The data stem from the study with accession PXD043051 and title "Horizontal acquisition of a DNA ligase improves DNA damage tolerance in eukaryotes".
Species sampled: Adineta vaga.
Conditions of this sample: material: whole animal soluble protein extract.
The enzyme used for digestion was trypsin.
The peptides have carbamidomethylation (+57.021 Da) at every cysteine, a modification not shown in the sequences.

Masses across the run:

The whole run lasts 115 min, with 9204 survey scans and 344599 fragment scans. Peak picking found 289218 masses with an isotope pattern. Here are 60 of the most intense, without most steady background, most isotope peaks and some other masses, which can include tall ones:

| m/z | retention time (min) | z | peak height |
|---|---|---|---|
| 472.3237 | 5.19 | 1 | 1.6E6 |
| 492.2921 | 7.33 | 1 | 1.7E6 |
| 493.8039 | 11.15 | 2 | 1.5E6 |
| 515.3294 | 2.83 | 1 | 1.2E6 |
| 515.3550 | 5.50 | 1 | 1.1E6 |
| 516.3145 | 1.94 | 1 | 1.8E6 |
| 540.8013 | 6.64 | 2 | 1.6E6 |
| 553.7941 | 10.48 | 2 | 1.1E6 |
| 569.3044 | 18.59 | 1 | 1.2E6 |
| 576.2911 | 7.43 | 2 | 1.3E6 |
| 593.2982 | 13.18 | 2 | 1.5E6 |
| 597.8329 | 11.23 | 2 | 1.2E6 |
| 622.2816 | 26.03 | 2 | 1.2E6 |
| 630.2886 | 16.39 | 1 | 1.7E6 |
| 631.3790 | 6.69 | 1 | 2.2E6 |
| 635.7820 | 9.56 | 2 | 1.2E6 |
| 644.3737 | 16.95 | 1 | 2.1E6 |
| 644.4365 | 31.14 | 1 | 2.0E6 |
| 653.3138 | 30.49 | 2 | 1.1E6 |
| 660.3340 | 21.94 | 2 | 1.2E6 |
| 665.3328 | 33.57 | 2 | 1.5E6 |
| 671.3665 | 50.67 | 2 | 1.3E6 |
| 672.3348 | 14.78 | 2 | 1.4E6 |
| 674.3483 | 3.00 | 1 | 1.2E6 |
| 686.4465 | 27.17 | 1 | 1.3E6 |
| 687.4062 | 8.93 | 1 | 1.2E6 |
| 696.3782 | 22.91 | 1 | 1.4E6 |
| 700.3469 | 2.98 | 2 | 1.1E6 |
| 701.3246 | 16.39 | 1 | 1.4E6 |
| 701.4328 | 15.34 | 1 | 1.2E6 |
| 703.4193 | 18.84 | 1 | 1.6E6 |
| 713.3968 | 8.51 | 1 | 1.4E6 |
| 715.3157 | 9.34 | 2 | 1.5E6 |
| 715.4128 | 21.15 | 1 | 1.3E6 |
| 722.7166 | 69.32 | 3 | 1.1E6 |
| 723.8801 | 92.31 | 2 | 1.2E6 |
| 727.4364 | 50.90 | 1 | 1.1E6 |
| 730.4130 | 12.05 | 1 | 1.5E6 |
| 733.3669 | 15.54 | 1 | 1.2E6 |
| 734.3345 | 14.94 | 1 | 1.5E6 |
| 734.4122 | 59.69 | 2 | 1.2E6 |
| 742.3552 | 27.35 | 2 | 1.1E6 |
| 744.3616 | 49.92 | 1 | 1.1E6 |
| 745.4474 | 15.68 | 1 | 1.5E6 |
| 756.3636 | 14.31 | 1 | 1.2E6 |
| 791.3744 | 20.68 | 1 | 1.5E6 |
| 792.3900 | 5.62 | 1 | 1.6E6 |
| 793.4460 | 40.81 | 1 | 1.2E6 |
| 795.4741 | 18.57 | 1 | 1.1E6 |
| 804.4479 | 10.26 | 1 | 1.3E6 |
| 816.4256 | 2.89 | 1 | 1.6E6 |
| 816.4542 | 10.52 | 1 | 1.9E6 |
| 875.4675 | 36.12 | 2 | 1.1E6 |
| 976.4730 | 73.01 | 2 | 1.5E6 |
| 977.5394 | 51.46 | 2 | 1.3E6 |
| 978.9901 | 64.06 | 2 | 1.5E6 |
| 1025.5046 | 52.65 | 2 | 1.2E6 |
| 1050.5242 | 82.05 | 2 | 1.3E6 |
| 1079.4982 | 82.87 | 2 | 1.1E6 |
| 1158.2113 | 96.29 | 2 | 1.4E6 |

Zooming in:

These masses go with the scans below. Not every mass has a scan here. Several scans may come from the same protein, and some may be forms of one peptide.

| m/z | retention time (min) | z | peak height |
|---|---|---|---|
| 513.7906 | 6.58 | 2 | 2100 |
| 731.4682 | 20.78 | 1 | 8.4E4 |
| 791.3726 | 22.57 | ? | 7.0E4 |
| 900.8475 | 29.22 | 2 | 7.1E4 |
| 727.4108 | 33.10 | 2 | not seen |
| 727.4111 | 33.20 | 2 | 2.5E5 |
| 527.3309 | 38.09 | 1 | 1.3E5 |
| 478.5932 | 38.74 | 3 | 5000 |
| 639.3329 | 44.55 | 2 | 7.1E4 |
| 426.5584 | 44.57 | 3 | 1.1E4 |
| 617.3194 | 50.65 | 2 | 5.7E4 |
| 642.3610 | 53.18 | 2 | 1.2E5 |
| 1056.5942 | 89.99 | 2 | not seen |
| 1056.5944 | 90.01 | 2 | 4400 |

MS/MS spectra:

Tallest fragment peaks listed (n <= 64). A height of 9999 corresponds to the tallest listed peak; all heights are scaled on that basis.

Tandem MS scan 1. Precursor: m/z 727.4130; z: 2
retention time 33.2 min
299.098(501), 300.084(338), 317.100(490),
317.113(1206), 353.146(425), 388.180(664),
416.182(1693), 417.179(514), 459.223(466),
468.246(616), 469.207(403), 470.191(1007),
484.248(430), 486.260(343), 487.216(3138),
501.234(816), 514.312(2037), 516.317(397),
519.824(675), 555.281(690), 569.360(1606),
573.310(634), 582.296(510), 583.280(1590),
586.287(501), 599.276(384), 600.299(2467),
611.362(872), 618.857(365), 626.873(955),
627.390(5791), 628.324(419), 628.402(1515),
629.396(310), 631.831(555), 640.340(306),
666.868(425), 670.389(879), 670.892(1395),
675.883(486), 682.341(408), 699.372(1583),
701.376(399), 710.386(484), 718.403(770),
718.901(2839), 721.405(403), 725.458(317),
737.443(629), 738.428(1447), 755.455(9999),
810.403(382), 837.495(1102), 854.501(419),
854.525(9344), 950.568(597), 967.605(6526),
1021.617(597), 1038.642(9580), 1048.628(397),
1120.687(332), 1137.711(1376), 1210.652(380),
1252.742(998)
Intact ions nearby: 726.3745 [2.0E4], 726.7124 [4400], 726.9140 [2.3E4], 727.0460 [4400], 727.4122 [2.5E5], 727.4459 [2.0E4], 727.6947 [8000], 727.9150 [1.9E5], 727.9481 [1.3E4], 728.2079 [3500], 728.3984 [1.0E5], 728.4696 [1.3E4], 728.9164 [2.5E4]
Likeliest peptide: NSN(deam)VALVQLNRPK (weak); NSN(deam)VALVQINRPK (weak)
What each peak is (top candidate):
299.10  b(3)-H2O
300.08  b(3)-NH3
317.11  b(3)
388.18  a(4)
416.18  b(4)
459.22  a(5)
469.21  b(5)-H2O
470.19  b(5)-NH3
487.22  b(5)
514.31  y(4)
519.82  y(9)^2
569.36  y(10)^2
582.30  b(6)-H2O
583.28  b(6)-NH3
600.30  b(6)
626.87  y(11)^2
627.39  y(5)
670.39  y(12)^2
670.89  y(12)^2 iso1
682.34  b(7)-NH3
699.37  b(7)
718.40  p-H2O^2
718.90  p-NH3^2
738.43  y(6)-NH3
755.46  y(6)
810.40  b(8)-NH3
837.50  y(7)-NH3
854.53  y(7)
950.57  y(8)-NH3
967.61  y(8)
1021.62  y(9)-NH3
1038.64  y(9)
1120.69  y(10)-NH3
1137.71  y(10)
1210.65  b(11)
1252.74  y(11)

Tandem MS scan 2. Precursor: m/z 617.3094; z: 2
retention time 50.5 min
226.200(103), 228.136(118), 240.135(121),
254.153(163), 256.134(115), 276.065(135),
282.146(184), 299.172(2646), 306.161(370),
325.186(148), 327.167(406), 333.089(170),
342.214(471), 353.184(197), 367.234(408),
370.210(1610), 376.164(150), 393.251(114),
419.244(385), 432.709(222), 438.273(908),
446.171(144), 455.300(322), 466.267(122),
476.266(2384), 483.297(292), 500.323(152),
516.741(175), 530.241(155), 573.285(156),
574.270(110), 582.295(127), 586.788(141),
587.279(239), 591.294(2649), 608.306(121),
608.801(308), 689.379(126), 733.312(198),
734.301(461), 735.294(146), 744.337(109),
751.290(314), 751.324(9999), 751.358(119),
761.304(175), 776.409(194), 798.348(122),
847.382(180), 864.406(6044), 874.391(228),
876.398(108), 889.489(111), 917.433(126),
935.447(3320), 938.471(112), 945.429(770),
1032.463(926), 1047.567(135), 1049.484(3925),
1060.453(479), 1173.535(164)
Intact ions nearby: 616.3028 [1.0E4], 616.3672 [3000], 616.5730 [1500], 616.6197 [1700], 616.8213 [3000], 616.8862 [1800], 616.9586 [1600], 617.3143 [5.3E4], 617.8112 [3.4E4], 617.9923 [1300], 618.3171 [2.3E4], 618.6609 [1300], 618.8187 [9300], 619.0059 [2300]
Likeliest peptide: ALNALCDGLMR (very strong)
What each peak is:
228.14  internal-LN
276.07  internal-CD
282.15  b(3)-NH3
299.17  b(3)
306.16  y(2)
333.09  internal-CDG
342.21  a(4)
353.18  b(4)-NH3
370.21  b(4)
376.16  y(6)^2
419.24  y(3)
432.71  y(7)^2
446.17  internal-LCDG
455.30  a(5)
466.27  b(5)-NH3
476.27  y(4)
483.30  b(5)
516.74  y(9)-NH3^2
573.29  y(5)-H2O
574.27  y(5)-NH3
591.29  y(5)
608.31  p-H2O^2
608.80  p-NH3^2
733.31  y(6)-H2O
734.30  y(6)-NH3
751.32  y(6)
798.35  b(8)-NH3
847.38  y(7)-NH3
864.41  y(7)
917.43  y(8)-H2O
935.45  y(8)
1032.46  y(9)-NH3
1049.48  y(9)

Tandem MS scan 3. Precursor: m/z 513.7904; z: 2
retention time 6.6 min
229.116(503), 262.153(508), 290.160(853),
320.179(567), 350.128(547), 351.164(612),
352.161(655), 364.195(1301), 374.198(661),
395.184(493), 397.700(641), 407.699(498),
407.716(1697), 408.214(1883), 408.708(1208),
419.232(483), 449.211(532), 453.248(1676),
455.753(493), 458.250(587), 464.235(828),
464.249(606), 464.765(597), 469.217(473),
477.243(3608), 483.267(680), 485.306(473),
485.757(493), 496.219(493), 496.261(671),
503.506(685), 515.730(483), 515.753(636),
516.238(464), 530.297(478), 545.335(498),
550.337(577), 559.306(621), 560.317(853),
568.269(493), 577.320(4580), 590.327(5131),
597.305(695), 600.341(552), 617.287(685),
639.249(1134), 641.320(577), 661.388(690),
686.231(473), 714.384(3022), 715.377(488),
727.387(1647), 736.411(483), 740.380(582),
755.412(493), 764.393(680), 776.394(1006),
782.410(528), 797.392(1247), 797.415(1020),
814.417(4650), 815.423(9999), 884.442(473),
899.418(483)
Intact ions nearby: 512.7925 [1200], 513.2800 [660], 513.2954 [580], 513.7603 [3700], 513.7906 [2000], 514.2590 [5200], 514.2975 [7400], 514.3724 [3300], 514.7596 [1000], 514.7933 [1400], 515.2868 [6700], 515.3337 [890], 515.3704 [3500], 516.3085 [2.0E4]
Likeliest peptide: LVSHLSGGTR (moderate)
What each peak is:
364.20  y(7)^2
407.72  y(8)^2
477.24  y(5)
550.34  b(5)
590.33  y(6)
727.39  y(7)
797.39  y(8)-NH3
814.42  y(8)

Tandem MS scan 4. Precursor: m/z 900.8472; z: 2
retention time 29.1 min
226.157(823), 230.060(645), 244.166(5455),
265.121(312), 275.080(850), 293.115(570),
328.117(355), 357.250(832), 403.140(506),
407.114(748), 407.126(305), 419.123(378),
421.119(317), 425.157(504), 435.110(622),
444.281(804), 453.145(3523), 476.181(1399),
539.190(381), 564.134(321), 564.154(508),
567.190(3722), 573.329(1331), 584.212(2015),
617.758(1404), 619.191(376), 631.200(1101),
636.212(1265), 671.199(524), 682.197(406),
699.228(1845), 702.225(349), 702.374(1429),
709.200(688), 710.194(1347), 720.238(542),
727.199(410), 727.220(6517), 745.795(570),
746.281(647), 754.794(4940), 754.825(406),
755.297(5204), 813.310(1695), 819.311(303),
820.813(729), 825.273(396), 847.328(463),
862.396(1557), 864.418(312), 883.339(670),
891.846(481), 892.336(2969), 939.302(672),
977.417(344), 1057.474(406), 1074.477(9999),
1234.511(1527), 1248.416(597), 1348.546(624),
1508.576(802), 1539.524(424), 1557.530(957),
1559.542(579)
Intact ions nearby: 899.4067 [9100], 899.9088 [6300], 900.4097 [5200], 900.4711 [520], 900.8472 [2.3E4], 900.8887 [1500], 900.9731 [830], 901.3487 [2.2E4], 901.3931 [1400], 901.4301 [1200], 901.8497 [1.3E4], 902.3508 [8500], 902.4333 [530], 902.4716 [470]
Likeliest peptide: YECNCPDCEESIPK (very strong)
What each peak is:
226.16  y(2)-H2O
244.17  y(2)
265.12  a(2)
275.08  internal-CN
293.12  b(2)
357.25  y(3)
419.12  internal-CEE
425.16  a(3)
435.11  internal-CNC
444.28  y(4)
453.15  b(3)
539.19  a(4)
564.15  internal-ECNC
567.19  b(4)
573.33  y(5)
617.76  y(10)^2
631.20  internal-PDCEE
702.37  y(6)
709.20  b(5)-H2O
710.19  b(5)-NH3
727.22  b(5)
745.80  y(12)-H2O^2
746.28  y(12)-NH3^2
754.79  y(12)^2
755.30  y(12)^2 iso1
819.31  y(13)^2
862.40  y(7)
891.85  p-H2O^2
892.34  p-NH3^2
939.30  b(7)
977.42  y(8)
1074.48  y(9)
1234.51  y(10)
1348.55  y(11)
1508.58  y(12)
1539.52  b(12)-H2O
1557.53  b(12)

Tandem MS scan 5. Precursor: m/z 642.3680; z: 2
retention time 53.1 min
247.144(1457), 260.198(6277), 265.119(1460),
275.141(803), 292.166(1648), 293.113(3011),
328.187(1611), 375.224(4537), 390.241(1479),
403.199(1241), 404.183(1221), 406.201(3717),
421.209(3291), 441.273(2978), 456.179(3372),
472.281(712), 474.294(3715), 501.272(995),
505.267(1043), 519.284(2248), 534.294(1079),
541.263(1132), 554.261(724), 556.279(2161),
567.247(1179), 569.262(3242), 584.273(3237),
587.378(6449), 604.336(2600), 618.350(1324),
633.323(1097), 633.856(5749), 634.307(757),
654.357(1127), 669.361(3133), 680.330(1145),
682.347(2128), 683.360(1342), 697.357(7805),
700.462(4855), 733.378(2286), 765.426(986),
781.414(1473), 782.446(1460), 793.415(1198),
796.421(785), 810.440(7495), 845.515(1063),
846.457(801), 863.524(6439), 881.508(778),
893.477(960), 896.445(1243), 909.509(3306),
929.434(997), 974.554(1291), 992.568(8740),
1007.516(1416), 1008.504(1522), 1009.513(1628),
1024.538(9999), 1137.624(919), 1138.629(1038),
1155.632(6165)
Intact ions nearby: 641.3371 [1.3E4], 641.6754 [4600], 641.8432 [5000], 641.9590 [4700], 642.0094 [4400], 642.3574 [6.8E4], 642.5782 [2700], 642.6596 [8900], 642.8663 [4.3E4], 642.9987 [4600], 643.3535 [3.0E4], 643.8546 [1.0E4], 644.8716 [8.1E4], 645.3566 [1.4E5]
Likeliest peptide: KYEYLLVDIK (very strong)
What each peak is:
260.20  y(2)
265.12  internal-YE-CO
275.14  b(2)-NH3
292.17  b(2)
293.11  internal-YE
328.19  internal-LVD
375.22  y(3)
390.24  internal-YLL
403.20  b(3)-H2O
404.18  b(3)-NH3
406.20  internal-EYL
421.21  b(3)
441.27  internal-LLVD
456.18  internal-YEY
474.29  y(4)
519.28  internal-EYLL
556.28  a(4)
567.25  b(4)-NH3
569.26  internal-YEYL
584.27  b(4)
587.38  y(5)
633.86  p-NH3^2
669.36  a(5)
680.33  b(5)-NH3
697.36  b(5)
700.46  y(6)
782.45  a(6)
793.42  b(6)-NH3
810.44  b(6)
845.52  y(7)-H2O
863.52  y(7)
909.51  b(7)
974.55  y(8)-H2O
992.57  y(8)
1007.52  b(8)-NH3
1024.54  b(8)
1137.62  b(9)
1138.63  b(9) iso1
1155.63  y(9)

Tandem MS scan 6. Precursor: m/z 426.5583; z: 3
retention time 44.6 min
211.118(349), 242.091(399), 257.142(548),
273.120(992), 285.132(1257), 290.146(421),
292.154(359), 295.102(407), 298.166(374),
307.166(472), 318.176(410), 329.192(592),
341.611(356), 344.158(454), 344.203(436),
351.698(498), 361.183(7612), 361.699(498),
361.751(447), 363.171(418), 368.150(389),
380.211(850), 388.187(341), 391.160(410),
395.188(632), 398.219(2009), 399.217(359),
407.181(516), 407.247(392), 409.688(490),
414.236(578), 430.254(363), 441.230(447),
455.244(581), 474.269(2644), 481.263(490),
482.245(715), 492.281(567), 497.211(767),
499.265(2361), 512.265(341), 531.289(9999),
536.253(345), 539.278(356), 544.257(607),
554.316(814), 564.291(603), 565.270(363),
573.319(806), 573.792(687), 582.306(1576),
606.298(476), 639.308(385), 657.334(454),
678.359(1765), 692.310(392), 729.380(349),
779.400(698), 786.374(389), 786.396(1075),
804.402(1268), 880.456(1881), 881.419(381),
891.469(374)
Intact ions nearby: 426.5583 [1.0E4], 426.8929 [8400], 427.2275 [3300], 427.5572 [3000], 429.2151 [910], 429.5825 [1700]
Likeliest peptide: IFHTTFGLADR (moderate); LFHTTFGLADR (very weak)
What each peak is (top candidate):
257.14  y(5)-H2O^2
273.12  y(2)-NH3
290.15  y(2)
344.16  y(3)-NH3
361.18  y(3)
380.21  b(3)-H2O
398.22  b(3)
474.27  y(4)
481.26  b(4)-H2O
499.27  b(4)
531.29  y(5)
573.79  y(10)-H2O^2
582.31  b(5)-H2O
678.36  y(6)
729.38  b(6)-H2O
779.40  y(7)
786.40  b(7)-H2O
804.40  b(7)
880.46  y(8)

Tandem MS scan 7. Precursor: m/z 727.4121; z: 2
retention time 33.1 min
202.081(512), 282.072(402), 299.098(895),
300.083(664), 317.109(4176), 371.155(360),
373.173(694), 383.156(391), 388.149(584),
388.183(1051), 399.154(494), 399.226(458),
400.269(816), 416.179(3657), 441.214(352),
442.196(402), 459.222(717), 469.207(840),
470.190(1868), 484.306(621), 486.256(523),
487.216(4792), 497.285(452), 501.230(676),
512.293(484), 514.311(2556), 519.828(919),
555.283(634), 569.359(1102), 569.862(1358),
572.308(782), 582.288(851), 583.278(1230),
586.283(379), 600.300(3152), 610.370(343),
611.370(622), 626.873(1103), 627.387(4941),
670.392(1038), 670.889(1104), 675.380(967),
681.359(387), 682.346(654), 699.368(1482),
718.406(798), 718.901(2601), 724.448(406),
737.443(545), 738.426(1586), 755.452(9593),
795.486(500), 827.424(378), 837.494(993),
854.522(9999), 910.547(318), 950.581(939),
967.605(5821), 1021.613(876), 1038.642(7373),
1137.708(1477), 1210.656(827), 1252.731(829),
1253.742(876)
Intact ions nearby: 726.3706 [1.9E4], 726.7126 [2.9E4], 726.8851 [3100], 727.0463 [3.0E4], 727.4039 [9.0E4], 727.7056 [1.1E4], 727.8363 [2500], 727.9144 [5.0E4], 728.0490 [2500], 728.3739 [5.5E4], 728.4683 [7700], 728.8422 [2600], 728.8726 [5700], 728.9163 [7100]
Likeliest peptide: NSN(deam)VALVQLNRPK (weak); NSN(deam)VALVQINRPK (weak)
What each peak is (top candidate):
202.08  b(2)
299.10  b(3)-H2O
300.08  b(3)-NH3
317.11  b(3)
373.17  internal-SN(deam)VA
388.18  a(4)
399.15  b(4)-NH3
399.23  internal-N(deam)VAL
400.27  y(3)
416.18  b(4)
459.22  a(5)
469.21  b(5)-H2O
470.19  b(5)-NH3
484.31  y(8)^2
487.22  b(5)
497.29  y(4)-NH3
512.29  internal-QLNR
514.31  y(4)
519.83  y(9)^2
569.36  y(10)^2
569.86  y(10)^2 iso1
572.31  a(6)
582.29  b(6)-H2O
583.28  b(6)-NH3
600.30  b(6)
610.37  y(5)-NH3
626.87  y(11)^2
670.39  y(12)^2
670.89  y(12)^2 iso1
681.36  b(7)-H2O
682.35  b(7)-NH3
699.37  b(7)
718.41  p-H2O^2
718.90  p-NH3^2
738.43  y(6)-NH3
755.45  y(6)
827.42  b(8)
837.49  y(7)-NH3
854.52  y(7)
950.58  y(8)-NH3
967.61  y(8)
1021.61  y(9)-NH3
1038.64  y(9)
1137.71  y(10)
1210.66  b(11)
1252.73  y(11)
1253.74  y(11) iso1

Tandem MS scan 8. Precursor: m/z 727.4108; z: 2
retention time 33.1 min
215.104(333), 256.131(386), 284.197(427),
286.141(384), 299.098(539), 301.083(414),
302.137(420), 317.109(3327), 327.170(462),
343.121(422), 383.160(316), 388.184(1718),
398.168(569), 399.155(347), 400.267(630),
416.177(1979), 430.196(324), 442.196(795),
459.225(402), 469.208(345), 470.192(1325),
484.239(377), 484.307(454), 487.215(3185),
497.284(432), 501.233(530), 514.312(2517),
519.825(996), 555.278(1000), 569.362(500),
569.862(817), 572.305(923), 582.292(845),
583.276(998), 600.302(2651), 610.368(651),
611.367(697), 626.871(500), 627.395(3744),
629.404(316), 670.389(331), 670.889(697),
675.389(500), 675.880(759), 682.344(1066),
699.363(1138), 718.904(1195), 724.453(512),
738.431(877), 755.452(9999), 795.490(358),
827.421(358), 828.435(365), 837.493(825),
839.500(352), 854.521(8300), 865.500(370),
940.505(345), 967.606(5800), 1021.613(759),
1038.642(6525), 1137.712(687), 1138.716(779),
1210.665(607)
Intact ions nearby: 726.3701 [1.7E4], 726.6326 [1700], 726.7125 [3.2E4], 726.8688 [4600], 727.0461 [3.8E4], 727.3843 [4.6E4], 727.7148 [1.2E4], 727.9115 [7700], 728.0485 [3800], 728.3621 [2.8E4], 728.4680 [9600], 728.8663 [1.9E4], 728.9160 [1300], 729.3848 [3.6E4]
Likeliest peptide: NSN(deam)VALVQLNRPK (very strong)
What each peak is:
215.10  internal-N(deam)V
284.20  internal-VAL
286.14  internal-N(deam)VA
299.10  b(3)-H2O
302.14  internal-SN(deam)V
317.11  b(3)
388.18  a(4)
398.17  b(4)-H2O
399.16  b(4)-NH3
400.27  y(3)
416.18  b(4)
469.21  b(5)-H2O
470.19  b(5)-NH3
484.31  y(8)^2
487.22  b(5)
497.28  y(4)-NH3
514.31  y(4)
519.83  y(9)^2
569.36  y(10)^2
572.31  a(6)
582.29  b(6)-H2O
583.28  b(6)-NH3
600.30  b(6)
610.37  y(5)-NH3
626.87  y(11)^2
627.40  y(5)
670.39  y(12)^2
682.34  b(7)-NH3
699.36  b(7)
718.90  p-NH3^2
738.43  y(6)-NH3
755.45  y(6)
827.42  b(8)
837.49  y(7)-NH3
854.52  y(7)
940.51  b(9)
967.61  y(8)
1021.61  y(9)-NH3
1038.64  y(9)
1137.71  y(10)
1138.72  y(10) iso1
1210.67  b(11)

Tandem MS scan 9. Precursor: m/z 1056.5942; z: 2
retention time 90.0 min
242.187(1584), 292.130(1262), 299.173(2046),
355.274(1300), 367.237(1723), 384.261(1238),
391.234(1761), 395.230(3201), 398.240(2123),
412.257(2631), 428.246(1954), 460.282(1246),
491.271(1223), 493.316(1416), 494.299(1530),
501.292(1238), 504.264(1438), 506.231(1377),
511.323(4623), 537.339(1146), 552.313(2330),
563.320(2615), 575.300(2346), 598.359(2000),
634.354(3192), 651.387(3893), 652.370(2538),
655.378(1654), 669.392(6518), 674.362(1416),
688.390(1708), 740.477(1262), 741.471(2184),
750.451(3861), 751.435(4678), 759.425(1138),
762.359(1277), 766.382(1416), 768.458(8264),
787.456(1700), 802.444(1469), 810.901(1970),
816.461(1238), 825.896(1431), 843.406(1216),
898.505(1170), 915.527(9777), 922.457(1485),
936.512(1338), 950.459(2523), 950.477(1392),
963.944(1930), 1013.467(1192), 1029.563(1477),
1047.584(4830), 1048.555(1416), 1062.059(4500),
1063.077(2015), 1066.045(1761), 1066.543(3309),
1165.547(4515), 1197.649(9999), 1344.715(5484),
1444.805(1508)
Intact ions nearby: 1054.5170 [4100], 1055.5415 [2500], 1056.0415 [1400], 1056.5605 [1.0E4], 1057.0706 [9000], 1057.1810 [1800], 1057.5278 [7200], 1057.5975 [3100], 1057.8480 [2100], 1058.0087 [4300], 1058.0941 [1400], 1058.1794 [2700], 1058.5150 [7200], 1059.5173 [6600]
Likeliest peptide: QIGLVSAVFPANQLVDEAIK (very strong)
What each peak is:
242.19  y(2)-H2O
299.17  b(3)
384.26  a(4)
395.23  b(4)-NH3
412.26  b(4)
460.28  y(4)
493.32  b(5)-H2O
494.30  b(5)-NH3
511.32  b(5)
575.30  y(5)
598.36  b(6)
651.39  b(7)-H2O
652.37  b(7)-NH3
669.39  b(7)
674.36  y(6)
750.45  b(8)-H2O
751.44  b(8)-NH3
768.46  b(8)
787.46  y(7)
898.51  b(9)-NH3
915.53  b(9)
1029.56  y(9)
1047.58  p-H2O^2
1197.65  b(12)
1344.72  y(12)

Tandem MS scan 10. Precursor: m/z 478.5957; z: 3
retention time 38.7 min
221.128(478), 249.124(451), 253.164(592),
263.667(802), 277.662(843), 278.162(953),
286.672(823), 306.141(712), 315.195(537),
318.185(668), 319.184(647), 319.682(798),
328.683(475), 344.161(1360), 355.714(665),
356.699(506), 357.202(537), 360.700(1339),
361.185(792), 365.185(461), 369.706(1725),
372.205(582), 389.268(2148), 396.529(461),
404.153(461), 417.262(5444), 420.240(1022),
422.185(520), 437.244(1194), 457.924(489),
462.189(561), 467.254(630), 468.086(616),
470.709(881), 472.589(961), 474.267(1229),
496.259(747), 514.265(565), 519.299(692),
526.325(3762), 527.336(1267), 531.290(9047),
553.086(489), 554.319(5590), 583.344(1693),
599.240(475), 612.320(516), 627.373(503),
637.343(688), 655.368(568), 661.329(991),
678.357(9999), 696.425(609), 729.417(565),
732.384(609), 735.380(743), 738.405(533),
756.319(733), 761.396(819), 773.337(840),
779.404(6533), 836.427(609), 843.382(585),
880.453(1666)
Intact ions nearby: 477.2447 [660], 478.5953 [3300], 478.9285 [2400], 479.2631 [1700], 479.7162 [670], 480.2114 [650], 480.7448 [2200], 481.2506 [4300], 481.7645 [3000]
Likeliest peptide: RIFHTTFGLADR (moderate); RLFHTTFGLADR (very weak)
What each peak is (top candidate):
221.13  internal-TF-CO
249.12  internal-TF
253.16  b(2)-NH3
277.66  b(4)^2
319.18  b(5)-H2O^2
344.16  y(3)-NH3
361.19  y(3)
369.71  b(6)-H2O^2
389.27  a(3)
417.26  b(3)
472.59  p-H2O^3
474.27  y(4)
514.27  y(5)-NH3
526.33  a(4)
531.29  y(5)
554.32  b(4)
627.37  a(5)
655.37  b(5)
661.33  y(6)-NH3
678.36  y(6)
738.41  b(6)-H2O
761.40  y(7)-H2O
779.40  y(7)
880.45  y(8)

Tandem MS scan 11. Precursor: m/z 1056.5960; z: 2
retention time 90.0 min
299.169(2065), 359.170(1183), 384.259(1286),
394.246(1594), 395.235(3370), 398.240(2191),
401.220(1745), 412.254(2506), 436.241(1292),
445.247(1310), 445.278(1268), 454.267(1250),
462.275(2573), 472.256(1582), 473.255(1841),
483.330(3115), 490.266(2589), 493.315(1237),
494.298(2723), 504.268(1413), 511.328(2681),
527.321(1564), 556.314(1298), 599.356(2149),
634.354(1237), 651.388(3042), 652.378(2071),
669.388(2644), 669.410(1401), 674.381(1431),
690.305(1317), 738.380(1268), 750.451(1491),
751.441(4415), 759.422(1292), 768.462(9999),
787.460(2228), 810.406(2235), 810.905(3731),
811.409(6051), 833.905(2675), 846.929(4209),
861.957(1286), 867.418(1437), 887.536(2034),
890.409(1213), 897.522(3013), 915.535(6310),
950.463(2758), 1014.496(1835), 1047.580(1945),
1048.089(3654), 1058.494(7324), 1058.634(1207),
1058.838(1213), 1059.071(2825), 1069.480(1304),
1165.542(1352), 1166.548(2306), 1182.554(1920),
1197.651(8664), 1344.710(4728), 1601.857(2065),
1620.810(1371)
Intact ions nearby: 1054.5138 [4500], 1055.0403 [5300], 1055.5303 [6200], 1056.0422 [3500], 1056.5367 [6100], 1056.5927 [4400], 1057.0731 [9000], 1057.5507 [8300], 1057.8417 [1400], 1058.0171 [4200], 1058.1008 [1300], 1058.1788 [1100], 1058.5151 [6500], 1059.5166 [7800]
Same precursor as scan 9 and at about the same time. Shared peaks include scan 9's b(4), b(5), b(7), b(8), b(9), b(12), y(7) and y(12).
Likeliest peptide: QIGLVSAVFPANQLVDEAIK (strong)
What each peak is:
299.17  b(3)
384.26  a(4)
394.25  b(4)-H2O
395.24  b(4)-NH3
412.25  b(4)
483.33  a(5)
493.32  b(5)-H2O
494.30  b(5)-NH3
511.33  b(5)
651.39  b(7)-H2O
652.38  b(7)-NH3
669.39  b(7)
674.38  y(6)
750.45  b(8)-H2O
751.44  b(8)-NH3
768.46  b(8)
787.46  y(7)
887.54  a(9)
897.52  b(9)-H2O
915.54  b(9)
1047.58  p-H2O^2
1048.09  p-NH3^2
1197.65  b(12)
1344.71  y(12)
1601.86  y(15)

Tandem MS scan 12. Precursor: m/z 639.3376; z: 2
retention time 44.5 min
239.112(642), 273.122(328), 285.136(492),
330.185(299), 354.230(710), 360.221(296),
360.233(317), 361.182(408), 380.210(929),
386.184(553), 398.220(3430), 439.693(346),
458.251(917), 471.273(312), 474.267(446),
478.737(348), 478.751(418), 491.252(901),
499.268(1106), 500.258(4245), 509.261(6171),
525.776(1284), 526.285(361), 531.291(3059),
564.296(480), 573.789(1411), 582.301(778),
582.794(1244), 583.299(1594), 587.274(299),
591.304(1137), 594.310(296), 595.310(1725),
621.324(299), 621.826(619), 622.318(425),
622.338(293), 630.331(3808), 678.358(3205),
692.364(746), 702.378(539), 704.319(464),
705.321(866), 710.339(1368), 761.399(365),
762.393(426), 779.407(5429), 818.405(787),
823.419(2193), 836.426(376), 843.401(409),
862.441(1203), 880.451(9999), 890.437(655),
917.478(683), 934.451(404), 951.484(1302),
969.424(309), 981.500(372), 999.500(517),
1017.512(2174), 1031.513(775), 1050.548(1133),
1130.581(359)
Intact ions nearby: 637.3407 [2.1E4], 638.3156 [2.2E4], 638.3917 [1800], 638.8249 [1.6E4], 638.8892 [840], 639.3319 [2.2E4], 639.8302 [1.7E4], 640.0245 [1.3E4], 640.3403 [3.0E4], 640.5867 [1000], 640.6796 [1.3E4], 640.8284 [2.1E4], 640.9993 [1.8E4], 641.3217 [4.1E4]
Likeliest peptide: IFHTTFGLADR (moderate); LFHTTFGLADR (very weak)
What each peak is (top candidate):
273.12  y(2)-NH3
285.14  internal-FH
361.18  y(3)
380.21  b(3)-H2O
386.18  internal-FHT
398.22  b(3)
471.27  a(4)
474.27  y(4)
499.27  b(4)
500.26  y(9)-H2O^2
509.26  y(9)^2
531.29  y(5)
573.79  y(10)-H2O^2
582.30  b(5)-H2O
582.79  y(10)^2
583.30  y(10)^2 iso1
630.33  p-H2O^2
678.36  y(6)
761.40  y(7)-H2O
779.41  y(7)
862.44  y(8)-H2O
880.45  y(8)
999.50  y(9)-H2O
1017.51  y(9)

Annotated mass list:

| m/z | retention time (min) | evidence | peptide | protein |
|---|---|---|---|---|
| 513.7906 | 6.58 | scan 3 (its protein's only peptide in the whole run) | LVSHLSGGTR (uncertain) | ABC transporter domain-containing protein (A0A813YT83), if the peptide is right (rests on one peptide) |
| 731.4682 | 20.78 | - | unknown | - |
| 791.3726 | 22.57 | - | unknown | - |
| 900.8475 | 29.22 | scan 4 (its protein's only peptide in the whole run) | YECNCPDCEESIPK | Ig-like domain-containing protein (A0A816E6X4) (rests on one peptide) |
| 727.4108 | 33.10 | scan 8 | NSN(deam)VALVQLNRPK | Probable enoyl-CoA hydratase, mitochondrial (A0A814F056) |
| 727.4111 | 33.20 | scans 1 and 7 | NSN(deam)VALVQLNRPK (I or L uncertain) | Probable enoyl-CoA hydratase, mitochondrial (A0A814F056) |
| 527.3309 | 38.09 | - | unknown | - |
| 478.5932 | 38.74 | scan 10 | RIFHTTFGLADR (I or L uncertain) | Probable enoyl-CoA hydratase, mitochondrial (A0A814F056) |
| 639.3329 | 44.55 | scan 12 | IFHTTFGLADR (I or L uncertain) | Probable enoyl-CoA hydratase, mitochondrial (A0A814F056) |
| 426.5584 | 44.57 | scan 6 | IFHTTFGLADR (I or L uncertain) | Probable enoyl-CoA hydratase, mitochondrial (A0A814F056) |
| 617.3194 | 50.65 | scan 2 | ALNALCDGLMR | Probable enoyl-CoA hydratase, mitochondrial (A0A814F056) |
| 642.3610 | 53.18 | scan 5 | KYEYLLVDIK | Probable enoyl-CoA hydratase, mitochondrial (A0A814F056) |
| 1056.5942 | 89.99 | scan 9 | QIGLVSAVFPANQLVDEAIK | a variant or close relative of Probable enoyl-CoA hydratase, mitochondrial (A0A814F056) |
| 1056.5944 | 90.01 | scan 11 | QIGLVSAVFPANQLVDEAIK | a variant or close relative of Probable enoyl-CoA hydratase, mitochondrial (A0A814F056) |

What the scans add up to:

- Scans 1, 2, 5, 6, 7, 8, 9, 10, 11 and 12: 6 peptides of Probable enoyl-CoA hydratase, mitochondrial (QVE165_LOCUS13524, A0A814F056, Adineta steineri) or of its close relatives.